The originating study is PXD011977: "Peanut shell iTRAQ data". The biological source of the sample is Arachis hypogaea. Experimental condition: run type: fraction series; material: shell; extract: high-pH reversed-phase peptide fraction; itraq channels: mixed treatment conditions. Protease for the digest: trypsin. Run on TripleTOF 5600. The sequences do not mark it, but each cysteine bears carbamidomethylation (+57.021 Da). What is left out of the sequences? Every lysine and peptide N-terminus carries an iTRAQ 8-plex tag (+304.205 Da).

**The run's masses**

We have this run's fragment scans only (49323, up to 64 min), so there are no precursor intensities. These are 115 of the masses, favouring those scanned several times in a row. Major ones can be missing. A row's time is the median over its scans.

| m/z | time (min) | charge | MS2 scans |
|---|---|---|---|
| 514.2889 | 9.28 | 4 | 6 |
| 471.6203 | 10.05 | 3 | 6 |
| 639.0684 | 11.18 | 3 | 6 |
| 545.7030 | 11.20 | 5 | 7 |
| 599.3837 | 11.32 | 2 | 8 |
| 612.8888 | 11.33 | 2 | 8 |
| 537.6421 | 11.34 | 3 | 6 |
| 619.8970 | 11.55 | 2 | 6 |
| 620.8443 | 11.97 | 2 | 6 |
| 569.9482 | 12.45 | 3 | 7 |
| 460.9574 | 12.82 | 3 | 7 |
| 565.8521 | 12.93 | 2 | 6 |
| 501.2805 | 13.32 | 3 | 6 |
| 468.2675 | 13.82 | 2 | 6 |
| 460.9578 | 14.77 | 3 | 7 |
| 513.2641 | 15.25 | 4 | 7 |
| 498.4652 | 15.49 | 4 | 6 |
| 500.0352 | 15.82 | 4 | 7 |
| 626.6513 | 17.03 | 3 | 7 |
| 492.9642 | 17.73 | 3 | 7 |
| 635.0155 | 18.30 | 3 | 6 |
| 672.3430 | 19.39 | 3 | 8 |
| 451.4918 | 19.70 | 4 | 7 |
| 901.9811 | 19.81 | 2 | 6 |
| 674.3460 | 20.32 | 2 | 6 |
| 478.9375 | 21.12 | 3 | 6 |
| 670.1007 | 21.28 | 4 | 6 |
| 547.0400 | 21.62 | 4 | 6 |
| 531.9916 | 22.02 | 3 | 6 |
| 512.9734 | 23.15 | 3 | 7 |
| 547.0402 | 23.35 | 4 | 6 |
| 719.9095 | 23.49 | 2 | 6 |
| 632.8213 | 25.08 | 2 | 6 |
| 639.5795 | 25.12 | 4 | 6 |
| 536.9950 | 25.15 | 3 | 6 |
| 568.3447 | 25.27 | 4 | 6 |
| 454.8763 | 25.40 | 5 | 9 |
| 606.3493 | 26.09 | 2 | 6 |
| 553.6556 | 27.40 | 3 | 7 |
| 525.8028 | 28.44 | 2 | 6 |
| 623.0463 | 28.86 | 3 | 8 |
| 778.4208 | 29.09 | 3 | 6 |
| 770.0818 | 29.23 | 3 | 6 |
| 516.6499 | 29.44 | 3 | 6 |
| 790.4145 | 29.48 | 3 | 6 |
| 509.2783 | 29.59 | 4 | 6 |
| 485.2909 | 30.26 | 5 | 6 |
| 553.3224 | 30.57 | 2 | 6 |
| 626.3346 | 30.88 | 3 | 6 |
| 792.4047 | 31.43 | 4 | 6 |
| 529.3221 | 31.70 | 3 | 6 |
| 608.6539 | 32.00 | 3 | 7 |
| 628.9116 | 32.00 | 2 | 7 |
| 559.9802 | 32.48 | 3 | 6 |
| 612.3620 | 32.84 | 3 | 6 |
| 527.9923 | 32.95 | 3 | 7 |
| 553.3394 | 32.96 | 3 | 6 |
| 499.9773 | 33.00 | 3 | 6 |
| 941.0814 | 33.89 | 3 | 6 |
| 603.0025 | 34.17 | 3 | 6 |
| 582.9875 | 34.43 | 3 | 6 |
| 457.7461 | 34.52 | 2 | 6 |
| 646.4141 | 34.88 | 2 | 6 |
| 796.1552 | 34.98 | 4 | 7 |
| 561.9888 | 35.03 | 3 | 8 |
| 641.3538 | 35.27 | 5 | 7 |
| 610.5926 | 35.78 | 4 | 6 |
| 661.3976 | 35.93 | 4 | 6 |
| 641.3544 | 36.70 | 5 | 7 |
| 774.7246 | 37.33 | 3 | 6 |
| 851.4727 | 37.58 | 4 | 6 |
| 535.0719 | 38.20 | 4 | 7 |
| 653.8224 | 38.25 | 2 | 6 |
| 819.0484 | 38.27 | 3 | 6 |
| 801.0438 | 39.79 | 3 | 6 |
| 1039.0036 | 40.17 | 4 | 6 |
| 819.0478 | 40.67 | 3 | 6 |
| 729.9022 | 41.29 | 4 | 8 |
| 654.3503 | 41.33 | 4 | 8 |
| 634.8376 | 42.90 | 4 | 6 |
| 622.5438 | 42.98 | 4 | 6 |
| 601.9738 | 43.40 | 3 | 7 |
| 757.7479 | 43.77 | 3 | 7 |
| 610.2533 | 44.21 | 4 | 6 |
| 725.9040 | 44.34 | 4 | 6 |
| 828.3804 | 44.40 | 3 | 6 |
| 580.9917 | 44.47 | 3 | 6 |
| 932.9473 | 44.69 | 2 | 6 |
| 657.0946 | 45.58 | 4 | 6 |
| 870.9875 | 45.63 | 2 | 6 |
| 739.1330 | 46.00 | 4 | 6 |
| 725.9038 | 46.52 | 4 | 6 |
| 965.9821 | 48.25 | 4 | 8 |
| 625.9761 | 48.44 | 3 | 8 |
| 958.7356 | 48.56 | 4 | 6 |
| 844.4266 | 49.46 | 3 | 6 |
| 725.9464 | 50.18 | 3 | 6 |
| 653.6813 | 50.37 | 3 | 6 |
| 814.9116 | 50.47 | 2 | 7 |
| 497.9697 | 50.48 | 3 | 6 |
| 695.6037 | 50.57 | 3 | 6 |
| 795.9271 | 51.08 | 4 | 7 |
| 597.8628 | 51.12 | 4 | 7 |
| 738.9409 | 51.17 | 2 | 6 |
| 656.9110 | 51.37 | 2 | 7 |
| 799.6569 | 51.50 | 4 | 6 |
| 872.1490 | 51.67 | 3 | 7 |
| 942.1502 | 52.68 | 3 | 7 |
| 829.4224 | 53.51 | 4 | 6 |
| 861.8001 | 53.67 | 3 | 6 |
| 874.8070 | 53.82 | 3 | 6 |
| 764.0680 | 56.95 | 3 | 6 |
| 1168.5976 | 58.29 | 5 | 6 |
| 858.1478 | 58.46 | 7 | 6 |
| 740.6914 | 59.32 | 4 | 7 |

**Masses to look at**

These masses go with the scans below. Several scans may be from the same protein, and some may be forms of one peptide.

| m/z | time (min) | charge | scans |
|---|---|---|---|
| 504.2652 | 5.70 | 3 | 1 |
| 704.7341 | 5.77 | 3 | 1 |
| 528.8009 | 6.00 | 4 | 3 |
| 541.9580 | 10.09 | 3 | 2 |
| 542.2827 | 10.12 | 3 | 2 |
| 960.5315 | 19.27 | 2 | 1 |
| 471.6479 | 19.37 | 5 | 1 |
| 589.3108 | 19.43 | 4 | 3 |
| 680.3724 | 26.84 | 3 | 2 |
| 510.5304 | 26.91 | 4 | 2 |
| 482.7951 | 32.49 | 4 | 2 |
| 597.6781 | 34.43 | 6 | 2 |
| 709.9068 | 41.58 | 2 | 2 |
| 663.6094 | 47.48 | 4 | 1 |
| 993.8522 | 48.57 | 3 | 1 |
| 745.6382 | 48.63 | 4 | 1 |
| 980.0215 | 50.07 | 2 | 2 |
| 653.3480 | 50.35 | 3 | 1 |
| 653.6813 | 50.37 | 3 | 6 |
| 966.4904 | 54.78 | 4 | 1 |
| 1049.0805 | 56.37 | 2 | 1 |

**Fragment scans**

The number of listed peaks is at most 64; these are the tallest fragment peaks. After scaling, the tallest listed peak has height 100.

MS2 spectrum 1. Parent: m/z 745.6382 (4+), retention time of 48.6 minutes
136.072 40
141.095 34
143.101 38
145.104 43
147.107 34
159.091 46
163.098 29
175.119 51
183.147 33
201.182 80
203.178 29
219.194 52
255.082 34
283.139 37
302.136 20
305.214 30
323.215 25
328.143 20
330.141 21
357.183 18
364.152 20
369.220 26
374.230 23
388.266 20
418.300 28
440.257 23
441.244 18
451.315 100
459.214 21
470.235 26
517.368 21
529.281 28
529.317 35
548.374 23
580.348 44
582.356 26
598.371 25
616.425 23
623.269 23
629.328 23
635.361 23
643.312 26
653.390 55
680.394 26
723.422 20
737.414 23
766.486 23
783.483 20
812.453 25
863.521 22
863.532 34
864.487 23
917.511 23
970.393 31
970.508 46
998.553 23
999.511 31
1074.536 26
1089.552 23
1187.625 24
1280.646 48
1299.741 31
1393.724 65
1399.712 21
Fragment ions: {"y1": 451.32, "y2": 582.36, "y3": 653.39, "y4": 766.49, "y5": 863.53, "b8": 1280.65, "b9": 1393.72, "a3": 598.37, "int(PGQ)": 283.14, "W immonium": 159.09}
Interpretation: SHPWWPGQIFESSDASPLAMK
How sure: fairly confident
Source protein: PWWP domain-containing protein (Ahy_B09g098359, A0A444XR19)

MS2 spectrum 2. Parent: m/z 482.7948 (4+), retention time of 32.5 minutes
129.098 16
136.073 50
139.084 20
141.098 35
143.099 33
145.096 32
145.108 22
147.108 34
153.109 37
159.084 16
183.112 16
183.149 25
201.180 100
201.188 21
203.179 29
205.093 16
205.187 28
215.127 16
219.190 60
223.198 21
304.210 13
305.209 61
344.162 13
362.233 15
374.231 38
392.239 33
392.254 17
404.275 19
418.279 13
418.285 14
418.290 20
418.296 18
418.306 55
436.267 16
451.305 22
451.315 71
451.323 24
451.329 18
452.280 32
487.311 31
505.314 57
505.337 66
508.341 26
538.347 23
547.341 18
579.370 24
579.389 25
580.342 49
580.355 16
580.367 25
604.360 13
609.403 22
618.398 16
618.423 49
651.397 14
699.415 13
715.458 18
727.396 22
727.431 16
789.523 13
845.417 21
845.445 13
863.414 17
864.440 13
Fragment ions: {"y1": 451.32, "y3": 579.37, "y5": 789.52, "b1": 392.24, "b2": 505.34, "b3": 618.42, "b2-H2O": 487.31}
Interpretation: SIIVTAYSPLGAK
How sure: fairly confident
Source protein: NADP-dependent oxidoreductase domain-containing protein (Ahy_B07g088907, A0A444YFV7)

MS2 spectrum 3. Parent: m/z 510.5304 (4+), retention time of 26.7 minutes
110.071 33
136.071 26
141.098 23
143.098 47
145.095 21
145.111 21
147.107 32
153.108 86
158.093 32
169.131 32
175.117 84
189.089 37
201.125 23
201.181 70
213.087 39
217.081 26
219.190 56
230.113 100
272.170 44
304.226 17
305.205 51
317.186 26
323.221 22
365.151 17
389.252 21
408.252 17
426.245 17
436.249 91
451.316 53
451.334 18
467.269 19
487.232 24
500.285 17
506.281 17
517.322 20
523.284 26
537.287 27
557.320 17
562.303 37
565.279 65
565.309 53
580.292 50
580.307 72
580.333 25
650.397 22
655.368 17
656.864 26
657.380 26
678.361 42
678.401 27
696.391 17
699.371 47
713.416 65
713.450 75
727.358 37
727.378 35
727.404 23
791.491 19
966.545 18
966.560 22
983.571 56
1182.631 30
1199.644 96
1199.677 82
Fragment ions: {"y1": 175.12, "y3": 389.25, "y8": 983.57, "y10": 1199.64, "y11^2": 656.86, "y13^3": 506.28, "b1": 436.25, "b2": 523.28, "b3": 580.31, "b4": 727.38, "y1-NH3": 158.09, "y4-NH3": 500.29, "y6-NH3": 696.39, "y8-NH3": 966.55, "y10-NH3": 1182.63, "b3-H2O": 562.30, "a1": 408.25, "int(NRPV)": 467.27}
Interpretation: MSGFLSENRPVQTLR
How sure: confident
Source protein: 2-oxoglutarate dehydrogenase, mitochondrial (Ahy_A04g017206, A0A445DAD3)

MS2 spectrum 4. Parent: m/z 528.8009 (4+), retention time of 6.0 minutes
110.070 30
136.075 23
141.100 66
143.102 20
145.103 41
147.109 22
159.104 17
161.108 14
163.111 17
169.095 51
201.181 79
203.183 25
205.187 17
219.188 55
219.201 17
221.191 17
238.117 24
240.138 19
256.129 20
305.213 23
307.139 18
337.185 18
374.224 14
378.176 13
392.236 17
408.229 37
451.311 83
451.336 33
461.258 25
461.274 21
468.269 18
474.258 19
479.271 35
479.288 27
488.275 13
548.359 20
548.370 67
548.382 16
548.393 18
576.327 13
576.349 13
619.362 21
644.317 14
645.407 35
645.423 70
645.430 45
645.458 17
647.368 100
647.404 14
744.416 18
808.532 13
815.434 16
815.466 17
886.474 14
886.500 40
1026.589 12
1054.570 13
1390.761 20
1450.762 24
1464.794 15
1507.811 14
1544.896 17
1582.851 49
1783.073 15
Fragment ions: {"y1": 451.31, "y2": 548.37, "y3": 645.42, "b2": 479.27, "b3": 576.33, "b4": 647.37, "b5": 744.42, "b6": 815.47, "b7": 886.50, "b9": 1054.57, "b2-H2O": 461.27, "a9": 1026.59, "int(SPA-H2O)": 238.12, "int(SPA)": 256.13, "int(PAPA)": 337.19, "intact tag": 305.21}
Interpretation: SSPAPAAPAPASSAPPK
How sure: confident
Source protein: Dihydrolipoamide acetyltransferase component of pyruvate dehydrogenase complex (DS421_19g671500, A0A6B9VDK1)

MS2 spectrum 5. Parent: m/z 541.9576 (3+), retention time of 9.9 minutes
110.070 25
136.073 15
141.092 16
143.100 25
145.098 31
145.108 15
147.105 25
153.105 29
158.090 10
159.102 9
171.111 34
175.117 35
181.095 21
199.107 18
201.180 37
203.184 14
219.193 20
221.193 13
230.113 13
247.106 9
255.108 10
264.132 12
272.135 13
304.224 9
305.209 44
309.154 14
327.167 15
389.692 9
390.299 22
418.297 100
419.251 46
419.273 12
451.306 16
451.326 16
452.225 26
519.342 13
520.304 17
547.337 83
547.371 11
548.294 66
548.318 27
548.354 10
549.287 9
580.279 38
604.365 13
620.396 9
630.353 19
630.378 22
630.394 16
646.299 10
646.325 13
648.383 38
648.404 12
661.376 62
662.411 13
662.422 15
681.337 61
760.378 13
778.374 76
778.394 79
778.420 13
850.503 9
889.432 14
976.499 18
Fragment ions: {"y1": 175.12, "y3": 452.23, "y4": 580.28, "y5": 681.34, "y6": 778.37, "y6^2": 389.69, "y8": 976.50, "b1": 418.30, "b2": 547.34, "b3": 648.38, "y1-NH3": 158.09, "y2-NH3": 272.14, "y6-H2O": 760.38, "b3-H2O": 630.38, "a1": 390.30, "a2": 519.34, "a3": 620.40, "int(PTQ-H2O)": 309.15, "int(PTQ)": 327.17, "intact tag": 305.21}
Interpretation: IETPTPTQYNR
How sure: confident
Source protein: 2-oxoglutarate dehydrogenase, mitochondrial (Ahy_A04g017206, A0A445DAD3)

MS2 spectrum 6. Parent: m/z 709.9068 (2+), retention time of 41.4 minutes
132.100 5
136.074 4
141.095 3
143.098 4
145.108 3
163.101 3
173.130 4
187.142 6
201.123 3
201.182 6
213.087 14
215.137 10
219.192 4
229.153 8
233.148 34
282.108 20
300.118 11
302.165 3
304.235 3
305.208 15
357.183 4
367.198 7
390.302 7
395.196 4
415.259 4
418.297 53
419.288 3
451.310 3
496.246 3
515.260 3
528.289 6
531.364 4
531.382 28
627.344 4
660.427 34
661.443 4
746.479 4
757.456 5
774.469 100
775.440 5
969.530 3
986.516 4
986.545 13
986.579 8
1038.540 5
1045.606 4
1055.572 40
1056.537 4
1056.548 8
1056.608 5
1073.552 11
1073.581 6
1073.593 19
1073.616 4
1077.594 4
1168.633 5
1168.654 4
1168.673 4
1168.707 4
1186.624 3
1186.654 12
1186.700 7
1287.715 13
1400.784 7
Fragment ions: {"y1": 132.10, "y2": 233.15, "b1": 418.30, "b2": 531.38, "b3": 660.43, "b4": 774.47, "b6": 986.55, "b7": 1073.58, "b8": 1186.65, "b9": 1287.72, "y2-H2O": 215.14, "y4-H2O": 415.26, "y6-H2O": 627.34, "b6-NH3": 969.53, "b7-H2O": 1055.57, "b7-NH3": 1056.55, "b8-H2O": 1168.65, "a1": 390.30, "int(SL-CO)": 173.13, "int(SL)": 201.12, "int(PD)": 213.09, "int(PDS-H2O)": 282.11, "int(PDS)": 300.12}
Interpretation: IIENPDSLTL
How sure: confident
Source protein: Dihydrolipoamide acetyltransferase component of pyruvate dehydrogenase complex (DS421_19g671500, A0A6B9VDK1)

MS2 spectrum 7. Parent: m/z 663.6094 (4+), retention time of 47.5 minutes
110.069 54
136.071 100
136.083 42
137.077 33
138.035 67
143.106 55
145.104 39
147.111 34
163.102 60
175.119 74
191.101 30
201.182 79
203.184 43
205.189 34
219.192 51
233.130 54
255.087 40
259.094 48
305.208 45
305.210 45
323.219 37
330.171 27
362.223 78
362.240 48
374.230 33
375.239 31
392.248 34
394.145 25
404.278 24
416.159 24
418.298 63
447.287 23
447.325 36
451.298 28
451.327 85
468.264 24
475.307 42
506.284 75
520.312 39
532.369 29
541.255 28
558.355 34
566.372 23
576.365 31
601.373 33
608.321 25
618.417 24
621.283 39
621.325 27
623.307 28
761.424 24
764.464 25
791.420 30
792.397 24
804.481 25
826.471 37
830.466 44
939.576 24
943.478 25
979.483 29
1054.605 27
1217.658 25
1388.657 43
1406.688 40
Fragment ions: {"y1": 175.12, "y5": 601.37, "y7": 826.47, "y8": 939.58, "y9": 1054.61, "y10": 1217.66, "b1": 362.24, "b3": 576.37, "b3-H2O": 558.36, "a2": 447.33, "H immonium": 110.07}
Interpretation: GITPYANLYHYDLPQALELR
How sure: fairly confident
Source protein: Beta-glucosidase (Ahy_B05g075276, A0A444Z0X0)

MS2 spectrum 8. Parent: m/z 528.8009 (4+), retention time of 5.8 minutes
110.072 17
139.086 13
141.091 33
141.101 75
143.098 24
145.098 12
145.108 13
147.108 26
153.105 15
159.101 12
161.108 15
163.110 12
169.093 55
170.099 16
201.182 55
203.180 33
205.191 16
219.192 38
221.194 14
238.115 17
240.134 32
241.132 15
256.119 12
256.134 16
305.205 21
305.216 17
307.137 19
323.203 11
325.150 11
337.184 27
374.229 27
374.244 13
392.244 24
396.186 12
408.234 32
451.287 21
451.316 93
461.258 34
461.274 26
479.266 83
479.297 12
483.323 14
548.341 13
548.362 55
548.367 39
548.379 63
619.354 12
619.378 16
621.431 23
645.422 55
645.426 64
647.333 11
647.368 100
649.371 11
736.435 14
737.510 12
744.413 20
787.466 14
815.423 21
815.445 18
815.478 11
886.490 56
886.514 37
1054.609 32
Same precursor as scan 4 and at about the same time. Recurring here: that scan's b4, b5, b7, y1, y2 and y3.
Fragment ions: {"y1": 451.32, "y2": 548.37, "y3": 645.42, "y11^2": 649.37, "b1": 392.24, "b4": 647.37, "b5": 744.41, "b6": 815.45, "b7": 886.49, "b2-H2O": 461.26, "a2": 451.29, "a3": 548.34, "int(APA)": 240.13, "int(PAPA)": 337.18}
Interpretation: SSPAPAAPAPASSAPPK
How sure: confident
Source protein: Dihydrolipoamide acetyltransferase component of pyruvate dehydrogenase complex (DS421_19g671500, A0A6B9VDK1)

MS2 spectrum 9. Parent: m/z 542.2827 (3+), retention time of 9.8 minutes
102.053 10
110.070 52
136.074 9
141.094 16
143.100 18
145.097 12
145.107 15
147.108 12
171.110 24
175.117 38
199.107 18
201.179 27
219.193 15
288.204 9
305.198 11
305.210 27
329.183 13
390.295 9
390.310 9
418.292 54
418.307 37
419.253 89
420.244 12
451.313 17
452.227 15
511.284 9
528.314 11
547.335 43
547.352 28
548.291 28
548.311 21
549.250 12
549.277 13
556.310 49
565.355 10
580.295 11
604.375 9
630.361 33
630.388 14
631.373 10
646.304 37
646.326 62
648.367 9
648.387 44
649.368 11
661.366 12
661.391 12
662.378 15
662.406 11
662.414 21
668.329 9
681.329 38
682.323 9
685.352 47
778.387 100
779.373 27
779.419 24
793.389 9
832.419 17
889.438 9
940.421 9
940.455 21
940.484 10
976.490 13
Fragment ions: {"y1": 175.12, "y3": 452.23, "y4": 580.30, "y5": 681.33, "y6": 778.39, "y8": 976.49, "b1": 418.29, "b2": 547.34, "b3": 648.39, "b3-H2O": 630.39, "a1": 390.30, "Y immonium": 136.07, "intact tag": 305.21}
Interpretation: IETPTPTQYNR as its M+1 isotope
How sure: fairly confident
Source protein: 2-oxoglutarate dehydrogenase, mitochondrial (Ahy_A04g017206, A0A445DAD3)

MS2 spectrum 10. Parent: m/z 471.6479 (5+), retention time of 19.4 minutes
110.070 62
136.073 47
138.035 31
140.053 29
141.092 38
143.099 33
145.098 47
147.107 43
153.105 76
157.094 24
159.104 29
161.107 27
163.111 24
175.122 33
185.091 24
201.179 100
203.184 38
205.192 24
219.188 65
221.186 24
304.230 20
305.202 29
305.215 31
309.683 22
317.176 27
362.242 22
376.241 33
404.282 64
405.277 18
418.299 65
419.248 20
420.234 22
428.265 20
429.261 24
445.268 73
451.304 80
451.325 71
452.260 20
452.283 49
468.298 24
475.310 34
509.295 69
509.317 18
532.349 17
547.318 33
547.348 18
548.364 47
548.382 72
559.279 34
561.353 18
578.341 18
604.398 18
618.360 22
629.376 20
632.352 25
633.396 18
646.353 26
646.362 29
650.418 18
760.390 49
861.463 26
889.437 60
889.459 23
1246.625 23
Fragment ions: {"y1": 451.33, "y2": 548.36, "b1": 452.28, "b2": 509.30, "b3": 646.36, "b4": 760.39, "b5": 889.44, "b7^2": 559.28, "b8": 1246.63, "a3": 618.36, "H immonium": 110.07}
Interpretation: FGHNEIDEPSFTQPK
How sure: confident
Source protein: 2-oxoglutarate dehydrogenase, mitochondrial (Ahy_A04g017206, A0A445DAD3)

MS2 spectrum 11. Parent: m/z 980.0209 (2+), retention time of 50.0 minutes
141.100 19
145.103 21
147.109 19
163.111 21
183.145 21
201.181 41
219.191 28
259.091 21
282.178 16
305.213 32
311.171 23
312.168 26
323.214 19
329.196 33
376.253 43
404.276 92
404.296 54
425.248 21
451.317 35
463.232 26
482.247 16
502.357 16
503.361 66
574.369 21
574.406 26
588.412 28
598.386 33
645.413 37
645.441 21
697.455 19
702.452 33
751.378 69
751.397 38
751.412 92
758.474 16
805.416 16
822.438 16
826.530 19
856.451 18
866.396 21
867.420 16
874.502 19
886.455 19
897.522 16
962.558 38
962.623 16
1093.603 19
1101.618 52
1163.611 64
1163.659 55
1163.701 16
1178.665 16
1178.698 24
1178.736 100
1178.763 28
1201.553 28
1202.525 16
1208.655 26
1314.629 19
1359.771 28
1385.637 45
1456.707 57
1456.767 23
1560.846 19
Fragment ions: {"y3": 329.20, "y7": 751.40, "y11": 1201.55, "y12": 1314.63, "y13": 1385.64, "y14": 1456.71, "b1": 404.28, "b2": 503.36, "b4": 645.41, "b8": 1093.60, "b9": 1208.66, "y3-NH3": 312.17, "intact tag": 305.21}
Interpretation: VVAALGYDN(deam)GFFAPGR
How sure: leaning
Source protein: Beta-glucosidase (Ahy_B05g075276, A0A444Z0X0), if the peptide is right

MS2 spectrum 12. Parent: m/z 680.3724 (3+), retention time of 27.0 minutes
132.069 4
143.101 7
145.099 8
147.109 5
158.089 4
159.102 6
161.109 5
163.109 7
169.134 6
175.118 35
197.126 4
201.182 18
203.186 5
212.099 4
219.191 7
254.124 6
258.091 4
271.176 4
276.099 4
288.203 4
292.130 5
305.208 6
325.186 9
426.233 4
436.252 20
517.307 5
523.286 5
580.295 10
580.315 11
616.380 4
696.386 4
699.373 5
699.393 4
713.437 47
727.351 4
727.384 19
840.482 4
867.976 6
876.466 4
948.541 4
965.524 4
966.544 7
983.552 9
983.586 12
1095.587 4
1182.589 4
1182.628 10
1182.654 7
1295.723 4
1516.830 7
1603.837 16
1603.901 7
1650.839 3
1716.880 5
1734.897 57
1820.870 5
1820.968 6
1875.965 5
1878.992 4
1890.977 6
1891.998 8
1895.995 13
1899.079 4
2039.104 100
Same neutral mass as scan 3, in a different charge state and at about the same time. The peaks in common include that scan's b1, b2, b3, b4, y1 and y8.
Fragment ions: {"y1": 175.12, "y2": 288.20, "y4": 517.31, "y5": 616.38, "y6": 713.44, "y8": 983.59, "y13": 1516.83, "y14": 1603.84, "b1": 436.25, "b2": 523.29, "b3": 580.32, "b4": 727.38, "b12": 1650.84, "b13^2": 876.47, "y2-NH3": 271.18, "y8-NH3": 966.54, "y9-NH3": 1095.59, "y10-NH3": 1182.63, "y11-NH3": 1295.72, "b13-NH3": 1734.90, "precursor": 2039.10, "int(SGF)": 292.13, "int(PVQ)": 325.19}
Interpretation: MSGFLSENRPVQTLR
How sure: confident
Source protein: 2-oxoglutarate dehydrogenase, mitochondrial (Ahy_A04g017206, A0A445DAD3)

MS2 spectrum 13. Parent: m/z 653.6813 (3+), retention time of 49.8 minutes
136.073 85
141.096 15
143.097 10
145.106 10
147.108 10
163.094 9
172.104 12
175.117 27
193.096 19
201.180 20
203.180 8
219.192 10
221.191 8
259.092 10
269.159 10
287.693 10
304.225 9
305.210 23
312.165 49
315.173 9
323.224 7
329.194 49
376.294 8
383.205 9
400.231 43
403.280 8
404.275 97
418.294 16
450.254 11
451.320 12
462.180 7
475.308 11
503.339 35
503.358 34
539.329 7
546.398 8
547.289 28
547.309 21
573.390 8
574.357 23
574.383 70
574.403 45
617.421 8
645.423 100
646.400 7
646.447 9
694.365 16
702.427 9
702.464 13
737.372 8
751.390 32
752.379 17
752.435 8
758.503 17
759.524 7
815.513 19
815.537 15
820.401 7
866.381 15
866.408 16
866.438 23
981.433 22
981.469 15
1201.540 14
Fragment ions: {"y1": 175.12, "y3": 329.19, "y4": 400.23, "y5": 547.29, "y6": 694.37, "y7": 751.39, "y8": 866.41, "y9": 981.43, "y11": 1201.54, "b1": 404.28, "b2": 503.36, "b3": 574.38, "b4": 645.42, "b5": 758.50, "b6": 815.54, "y3-NH3": 312.17, "y4-NH3": 383.21, "a3": 546.40, "Y immonium": 136.07, "intact tag": 305.21}
Interpretation: VVAALGYDN(deam)GFFAPGR
How sure: confident
Source protein: Beta-glucosidase (Ahy_B05g075276, A0A444Z0X0)

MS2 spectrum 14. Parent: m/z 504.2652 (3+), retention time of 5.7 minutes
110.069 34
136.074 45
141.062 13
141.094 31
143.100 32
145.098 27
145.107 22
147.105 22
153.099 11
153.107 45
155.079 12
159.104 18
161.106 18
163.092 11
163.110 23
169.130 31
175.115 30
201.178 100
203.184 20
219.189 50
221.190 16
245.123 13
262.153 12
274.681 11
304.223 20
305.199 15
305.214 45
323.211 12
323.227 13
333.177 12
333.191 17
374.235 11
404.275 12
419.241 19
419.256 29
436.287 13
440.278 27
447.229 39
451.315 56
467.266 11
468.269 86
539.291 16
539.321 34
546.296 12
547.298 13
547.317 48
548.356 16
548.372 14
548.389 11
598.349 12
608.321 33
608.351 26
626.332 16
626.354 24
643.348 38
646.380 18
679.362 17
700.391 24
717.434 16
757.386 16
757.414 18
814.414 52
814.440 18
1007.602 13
Fragment ions: {"y1": 175.12, "y2": 262.15, "y3": 333.19, "y4": 447.23, "y5": 546.30, "y6": 643.35, "y8": 757.39, "y9": 814.41, "b1": 468.27, "b2": 539.32, "b3": 626.35, "y2-NH3": 245.12, "y6-NH3": 626.33, "b4-H2O": 679.36, "a1": 440.28, "a3": 598.35, "Y immonium": 136.07}
Interpretation: YASAGGGPVNASR
How sure: confident
Source protein: isoamylase (Ahy_A07g033472, A0A445C9C7)

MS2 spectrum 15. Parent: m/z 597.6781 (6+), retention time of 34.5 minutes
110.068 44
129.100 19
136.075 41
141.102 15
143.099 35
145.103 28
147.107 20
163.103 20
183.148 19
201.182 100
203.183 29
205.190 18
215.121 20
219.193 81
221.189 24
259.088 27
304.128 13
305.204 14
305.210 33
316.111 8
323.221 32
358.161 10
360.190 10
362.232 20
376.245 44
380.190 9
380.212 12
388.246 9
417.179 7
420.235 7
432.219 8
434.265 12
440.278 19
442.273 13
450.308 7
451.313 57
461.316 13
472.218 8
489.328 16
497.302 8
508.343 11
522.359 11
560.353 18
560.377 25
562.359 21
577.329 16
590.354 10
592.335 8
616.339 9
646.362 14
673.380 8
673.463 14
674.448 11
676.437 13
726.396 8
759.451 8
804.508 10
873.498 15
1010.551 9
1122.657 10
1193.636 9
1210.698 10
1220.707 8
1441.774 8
Fragment ions: -
Interpretation: no confident match

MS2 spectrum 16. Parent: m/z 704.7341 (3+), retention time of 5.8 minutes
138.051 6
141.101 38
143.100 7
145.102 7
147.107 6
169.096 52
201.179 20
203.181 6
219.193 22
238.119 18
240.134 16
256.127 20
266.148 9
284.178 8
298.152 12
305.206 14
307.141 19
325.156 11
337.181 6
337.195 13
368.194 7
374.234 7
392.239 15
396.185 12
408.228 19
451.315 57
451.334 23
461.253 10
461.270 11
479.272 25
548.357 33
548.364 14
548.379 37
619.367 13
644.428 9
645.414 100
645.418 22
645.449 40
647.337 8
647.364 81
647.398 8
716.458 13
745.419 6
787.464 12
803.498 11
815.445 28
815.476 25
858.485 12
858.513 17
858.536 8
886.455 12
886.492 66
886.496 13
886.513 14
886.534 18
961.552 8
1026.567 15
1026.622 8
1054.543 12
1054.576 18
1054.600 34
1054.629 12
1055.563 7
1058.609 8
Same neutral mass as scan 4, at another charge and at about the same time. Recurring here: scan 4's b2, b4, b7, b9, y1, y2 and y3.
Fragment ions: {"y1": 451.32, "y2": 548.36, "y3": 645.42, "y4": 716.46, "y5": 803.50, "y7": 961.55, "y8": 1058.61, "b1": 392.24, "b2": 479.27, "b4": 647.36, "b6": 815.45, "b7": 886.49, "b9": 1054.58, "b2-H2O": 461.27, "a4": 619.37, "int(APA)": 240.13, "int(SPA)": 256.13, "int(PAP)": 266.15}
Interpretation: SSPAPAAPAPASSAPPK
How sure: confident
Source protein: Dihydrolipoamide acetyltransferase component of pyruvate dehydrogenase complex (DS421_19g671500, A0A6B9VDK1)

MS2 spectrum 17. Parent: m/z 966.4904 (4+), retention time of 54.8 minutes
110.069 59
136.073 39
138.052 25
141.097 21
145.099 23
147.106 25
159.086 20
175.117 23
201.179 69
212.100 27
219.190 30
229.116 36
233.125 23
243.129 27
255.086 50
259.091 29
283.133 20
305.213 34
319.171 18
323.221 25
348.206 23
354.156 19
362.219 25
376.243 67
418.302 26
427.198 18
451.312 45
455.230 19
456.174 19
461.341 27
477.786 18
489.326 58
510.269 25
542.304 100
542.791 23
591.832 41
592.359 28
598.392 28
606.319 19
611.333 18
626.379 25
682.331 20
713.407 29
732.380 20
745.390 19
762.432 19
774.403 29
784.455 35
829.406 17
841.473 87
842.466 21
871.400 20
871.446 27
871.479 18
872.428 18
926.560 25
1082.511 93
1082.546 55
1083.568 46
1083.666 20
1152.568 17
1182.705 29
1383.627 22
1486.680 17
Fragment ions: {"y1": 175.12, "y4": 510.27, "y9": 1082.51, "y12": 1383.63, "b1": 376.24, "b2": 489.33, "b3": 626.38, "b4": 713.41, "b5": 784.46, "b6": 841.47, "b7^2": 477.79, "b8^2": 542.30, "b9^2": 591.83, "b12^2": 762.43, "b4-H2O^2": 348.21, "a2": 461.34, "a3": 598.39, "H immonium": 110.07, "Y immonium": 136.07}
Interpretation: ALHSAGIEVILDVVYNHTNEADDPNPYTTSFR
How sure: fairly confident
Source protein: isoamylase (Ahy_A07g033472, A0A445C9C7)

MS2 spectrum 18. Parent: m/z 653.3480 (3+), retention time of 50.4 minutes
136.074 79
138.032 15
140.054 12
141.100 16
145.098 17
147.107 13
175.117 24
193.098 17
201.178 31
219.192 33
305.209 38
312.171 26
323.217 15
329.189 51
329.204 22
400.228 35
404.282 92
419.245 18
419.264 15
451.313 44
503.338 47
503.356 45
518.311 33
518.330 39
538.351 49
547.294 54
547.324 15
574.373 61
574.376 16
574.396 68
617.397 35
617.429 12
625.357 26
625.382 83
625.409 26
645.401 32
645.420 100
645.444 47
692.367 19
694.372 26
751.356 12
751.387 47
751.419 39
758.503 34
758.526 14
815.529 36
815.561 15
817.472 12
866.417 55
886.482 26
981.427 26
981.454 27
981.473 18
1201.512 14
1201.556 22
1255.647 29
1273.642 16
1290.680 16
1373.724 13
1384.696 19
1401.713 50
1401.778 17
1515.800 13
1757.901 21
Relative to scan 13, the neutral mass is about 1.00 Da lighter. Recurring here: scan 13's b5, b6, y1, y3, y4, y5, y6 and y7.
Fragment ions: {"y1": 175.12, "y3": 329.19, "y4": 400.23, "y5": 547.29, "y6": 694.37, "y7": 751.39, "b1": 404.28, "b2": 503.36, "b3": 574.40, "b4": 645.42, "b5": 758.50, "b6": 815.53, "y3-NH3": 312.17, "a4": 617.43, "Y immonium": 136.07, "intact tag": 305.21}
Interpretation: VVAALGYDNGFFAPGR
How sure: confident
Source protein: Beta-glucosidase (Ahy_B05g075276, A0A444Z0X0)

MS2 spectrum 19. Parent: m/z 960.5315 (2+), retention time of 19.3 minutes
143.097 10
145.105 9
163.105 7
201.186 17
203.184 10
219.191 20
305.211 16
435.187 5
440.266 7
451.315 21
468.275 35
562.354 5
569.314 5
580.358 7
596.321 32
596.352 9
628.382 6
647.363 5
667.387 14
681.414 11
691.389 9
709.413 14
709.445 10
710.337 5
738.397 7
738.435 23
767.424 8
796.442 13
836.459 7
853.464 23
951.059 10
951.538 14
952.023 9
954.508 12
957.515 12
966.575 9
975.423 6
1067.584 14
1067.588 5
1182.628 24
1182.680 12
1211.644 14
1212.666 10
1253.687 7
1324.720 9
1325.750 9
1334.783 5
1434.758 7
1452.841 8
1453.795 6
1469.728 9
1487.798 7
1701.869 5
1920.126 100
Fragment ions: {"y1": 451.32, "y2": 580.36, "y3": 667.39, "y4": 738.44, "y6": 954.51, "y7": 1067.58, "y9": 1211.64, "y10": 1324.72, "b1": 468.28, "b2": 596.32, "b3": 709.41, "b4": 796.44, "b5": 853.46, "b6": 966.58, "b7": 1067.59, "b8": 1182.63, "b9": 1253.69, "b11": 1469.73, "y2-H2O": 562.35, "y11-H2O": 1434.76, "b5-NH3": 836.46, "a3": 681.41, "precursor-H2O^2": 951.54, "precursor-NH3^2": 952.02, "intact tag": 305.21}
Interpretation: YQISGLTDASEK
How sure: confident
Source protein: Heat shock 70 kDa protein 17 (Ahy_A04g021571, A0A445DKT8)

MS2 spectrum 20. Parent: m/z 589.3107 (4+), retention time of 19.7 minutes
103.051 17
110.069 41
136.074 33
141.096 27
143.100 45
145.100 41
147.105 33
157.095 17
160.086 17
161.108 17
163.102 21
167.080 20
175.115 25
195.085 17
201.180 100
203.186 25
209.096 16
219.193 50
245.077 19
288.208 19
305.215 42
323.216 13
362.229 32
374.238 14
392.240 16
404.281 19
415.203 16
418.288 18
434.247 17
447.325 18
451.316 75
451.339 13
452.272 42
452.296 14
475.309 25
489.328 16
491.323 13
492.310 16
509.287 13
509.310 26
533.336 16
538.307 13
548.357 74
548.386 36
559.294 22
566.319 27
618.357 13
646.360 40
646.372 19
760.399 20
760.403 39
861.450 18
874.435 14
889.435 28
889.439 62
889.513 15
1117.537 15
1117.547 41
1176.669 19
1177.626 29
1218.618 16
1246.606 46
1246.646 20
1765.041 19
Same neutral mass as scan 10, at another charge and at about the same time. Shared peaks include scan 10's b3, b4, b5, b8 and y1.
Fragment ions: {"y1": 451.32, "b2": 509.31, "b3": 646.36, "b4": 760.40, "b5": 889.44, "b7": 1117.55, "b7^2": 559.29, "b8": 1246.61, "a3": 618.36, "a5": 861.45, "H immonium": 110.07, "intact tag": 305.22}
Interpretation: FGHNEIDEPSFTQPK
How sure: confident
Source protein: 2-oxoglutarate dehydrogenase, mitochondrial (Ahy_A04g017206, A0A445DAD3)

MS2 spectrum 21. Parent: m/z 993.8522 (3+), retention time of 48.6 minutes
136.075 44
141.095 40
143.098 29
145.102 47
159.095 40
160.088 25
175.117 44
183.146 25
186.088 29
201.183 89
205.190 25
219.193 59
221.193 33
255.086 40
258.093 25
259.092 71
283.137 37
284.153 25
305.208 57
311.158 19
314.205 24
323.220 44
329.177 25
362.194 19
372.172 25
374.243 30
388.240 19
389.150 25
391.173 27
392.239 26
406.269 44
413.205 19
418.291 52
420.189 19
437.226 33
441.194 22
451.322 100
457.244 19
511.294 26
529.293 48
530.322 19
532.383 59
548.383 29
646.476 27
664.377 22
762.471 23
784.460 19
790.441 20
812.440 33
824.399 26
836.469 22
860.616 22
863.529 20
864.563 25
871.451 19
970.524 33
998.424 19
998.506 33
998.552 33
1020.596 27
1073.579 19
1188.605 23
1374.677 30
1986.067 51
Fragment ions: {"y1": 451.32, "y5": 863.53, "y7^2": 511.29, "b1": 392.24, "b2": 529.29, "b4": 812.44, "b5": 998.51, "W immonium": 159.10, "intact tag": 305.21}
Interpretation: SHPWWPGQIFESSDASPLAMK
How sure: leaning
Close rivals: IWM(ox)CISKTVCPCVRLFER [doubtful]
Source protein: PWWP domain-containing protein (Ahy_B09g098359, A0A444XR19), if the peptide is right

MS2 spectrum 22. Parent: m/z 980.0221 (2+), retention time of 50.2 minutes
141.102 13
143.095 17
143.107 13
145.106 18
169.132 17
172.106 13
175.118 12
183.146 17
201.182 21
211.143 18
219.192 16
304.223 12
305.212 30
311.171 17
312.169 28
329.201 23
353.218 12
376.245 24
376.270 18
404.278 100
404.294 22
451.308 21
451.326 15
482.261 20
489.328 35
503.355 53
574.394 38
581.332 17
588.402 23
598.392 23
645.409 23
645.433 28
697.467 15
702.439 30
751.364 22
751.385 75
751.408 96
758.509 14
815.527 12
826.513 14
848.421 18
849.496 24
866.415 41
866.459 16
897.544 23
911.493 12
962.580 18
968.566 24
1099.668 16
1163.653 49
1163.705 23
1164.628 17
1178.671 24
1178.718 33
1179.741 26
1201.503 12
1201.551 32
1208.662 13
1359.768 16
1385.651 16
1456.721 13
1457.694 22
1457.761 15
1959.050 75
Same neutral mass as scan 13, at another charge and at about the same time. Recurring here: that scan's b2, b3, b4, b5, b6, y1, y7 and y8.
Fragment ions: {"y1": 175.12, "y7": 751.39, "y8": 866.42, "y13": 1385.65, "b1": 404.28, "b2": 503.36, "b3": 574.39, "b4": 645.43, "b5": 758.51, "b6": 815.53, "b9": 1208.66, "y3-NH3": 312.17, "intact tag": 305.21}
Interpretation: VVAALGYDN(deam)GFFAPGR
How sure: confident
Source protein: Beta-glucosidase (Ahy_B05g075276, A0A444Z0X0)

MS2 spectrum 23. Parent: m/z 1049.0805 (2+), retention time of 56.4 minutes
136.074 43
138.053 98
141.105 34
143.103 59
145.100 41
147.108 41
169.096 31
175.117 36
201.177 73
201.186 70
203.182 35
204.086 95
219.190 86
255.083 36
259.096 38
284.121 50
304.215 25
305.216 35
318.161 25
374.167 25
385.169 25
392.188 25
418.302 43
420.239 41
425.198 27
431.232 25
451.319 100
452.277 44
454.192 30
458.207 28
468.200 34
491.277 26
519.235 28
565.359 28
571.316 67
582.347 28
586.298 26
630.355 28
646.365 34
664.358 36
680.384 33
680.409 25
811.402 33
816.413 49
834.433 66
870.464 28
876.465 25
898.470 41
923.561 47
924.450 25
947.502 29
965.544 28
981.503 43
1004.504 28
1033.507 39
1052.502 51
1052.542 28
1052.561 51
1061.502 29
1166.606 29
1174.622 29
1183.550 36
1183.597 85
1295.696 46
Fragment ions: {"y1": 451.32, "y5": 923.56, "b1": 452.28, "b2": 565.36, "b3": 680.38, "b5": 898.47, "b7": 1174.62, "Y immonium": 136.07, "intact tag": 305.22}
Interpretation: FLDSMYLPFEVK
How sure: tentative
Source protein: Heat shock 70 kDa protein 17 (Ahy_A04g021571, A0A445DKT8), if the peptide is right

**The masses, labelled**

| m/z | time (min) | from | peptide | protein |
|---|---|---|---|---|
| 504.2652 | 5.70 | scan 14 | YASAGGGPVNASR | isoamylase (A0A445C9C7) |
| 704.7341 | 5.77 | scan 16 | SSPAPAAPAPASSAPPK | Dihydrolipoamide acetyltransferase component of pyruvate dehydrogenase complex (A0A6B9VDK1) |
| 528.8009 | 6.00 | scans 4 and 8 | SSPAPAAPAPASSAPPK | Dihydrolipoamide acetyltransferase component of pyruvate dehydrogenase complex (A0A6B9VDK1) |
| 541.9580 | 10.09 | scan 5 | IETPTPTQYNR | 2-oxoglutarate dehydrogenase, mitochondrial (A0A445DAD3) |
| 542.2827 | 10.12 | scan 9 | IETPTPTQYNR as its M+1 isotope | 2-oxoglutarate dehydrogenase, mitochondrial (A0A445DAD3) |
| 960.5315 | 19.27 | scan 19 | YQISGLTDASEK | Heat shock 70 kDa protein 17 (A0A445DKT8) |
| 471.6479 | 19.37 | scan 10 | FGHNEIDEPSFTQPK | 2-oxoglutarate dehydrogenase, mitochondrial (A0A445DAD3) |
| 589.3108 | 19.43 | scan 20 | FGHNEIDEPSFTQPK | 2-oxoglutarate dehydrogenase, mitochondrial (A0A445DAD3) |
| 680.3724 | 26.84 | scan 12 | MSGFLSENRPVQTLR | 2-oxoglutarate dehydrogenase, mitochondrial (A0A445DAD3) |
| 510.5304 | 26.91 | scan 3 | MSGFLSENRPVQTLR | 2-oxoglutarate dehydrogenase, mitochondrial (A0A445DAD3) |
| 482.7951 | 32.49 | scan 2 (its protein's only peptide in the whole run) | SIIVTAYSPLGAK | NADP-dependent oxidoreductase domain-containing protein (A0A444YFV7) (rests on one peptide) |
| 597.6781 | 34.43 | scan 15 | unassigned | - |
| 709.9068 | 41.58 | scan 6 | IIENPDSLTL | Dihydrolipoamide acetyltransferase component of pyruvate dehydrogenase complex (A0A6B9VDK1) |
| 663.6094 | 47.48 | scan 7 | GITPYANLYHYDLPQALELR | Beta-glucosidase (A0A444Z0X0) |
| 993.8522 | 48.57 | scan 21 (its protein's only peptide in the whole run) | SHPWWPGQIFESSDASPLAMK (uncertain) | PWWP domain-containing protein (A0A444XR19), if the peptide is right (rests on one peptide) |
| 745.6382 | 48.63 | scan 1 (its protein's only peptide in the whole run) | SHPWWPGQIFESSDASPLAMK | PWWP domain-containing protein (A0A444XR19) (rests on one peptide) |
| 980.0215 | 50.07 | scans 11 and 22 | VVAALGYDN(deam)GFFAPGR | Beta-glucosidase (A0A444Z0X0) |
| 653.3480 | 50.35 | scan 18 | VVAALGYDNGFFAPGR | Beta-glucosidase (A0A444Z0X0) |
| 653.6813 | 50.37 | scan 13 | VVAALGYDN(deam)GFFAPGR | Beta-glucosidase (A0A444Z0X0) |
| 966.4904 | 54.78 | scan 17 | ALHSAGIEVILDVVYNHTNEADDPNPYTTSFR | isoamylase (A0A445C9C7) |
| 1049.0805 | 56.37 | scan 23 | FLDSMYLPFEVK (uncertain) | Heat shock 70 kDa protein 17 (A0A445DKT8), if the peptide is right |

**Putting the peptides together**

- Scans 3, 5, 9, 10, 12 and 20: 3 peptides of 2-oxoglutarate dehydrogenase, mitochondrial (Ahy_A04g017206, A0A445DAD3). These scans cover residues 184-198, 232-242 and 509-523 of its 1051 residues.
- Scans 4, 6, 8 and 16: 2 peptides of Dihydrolipoamide acetyltransferase component of pyruvate dehydrogenase complex (DS421_19g671500, A0A6B9VDK1). These scans cover residues 223-239 and 466-475 of its 475 residues.
- Scans 7, 13, 18 and 22: 2 peptides of Beta-glucosidase (Ahy_B05g075276, A0A444Z0X0). These scans cover residues 155-174 and 213-228 of its 518 residues. Scan 11 may belong here too.
- Scans 14 and 17: 2 peptides of isoamylase (Ahy_A07g033472, A0A445C9C7). These scans cover residues 341-353 and 361-392 of its 795 residues.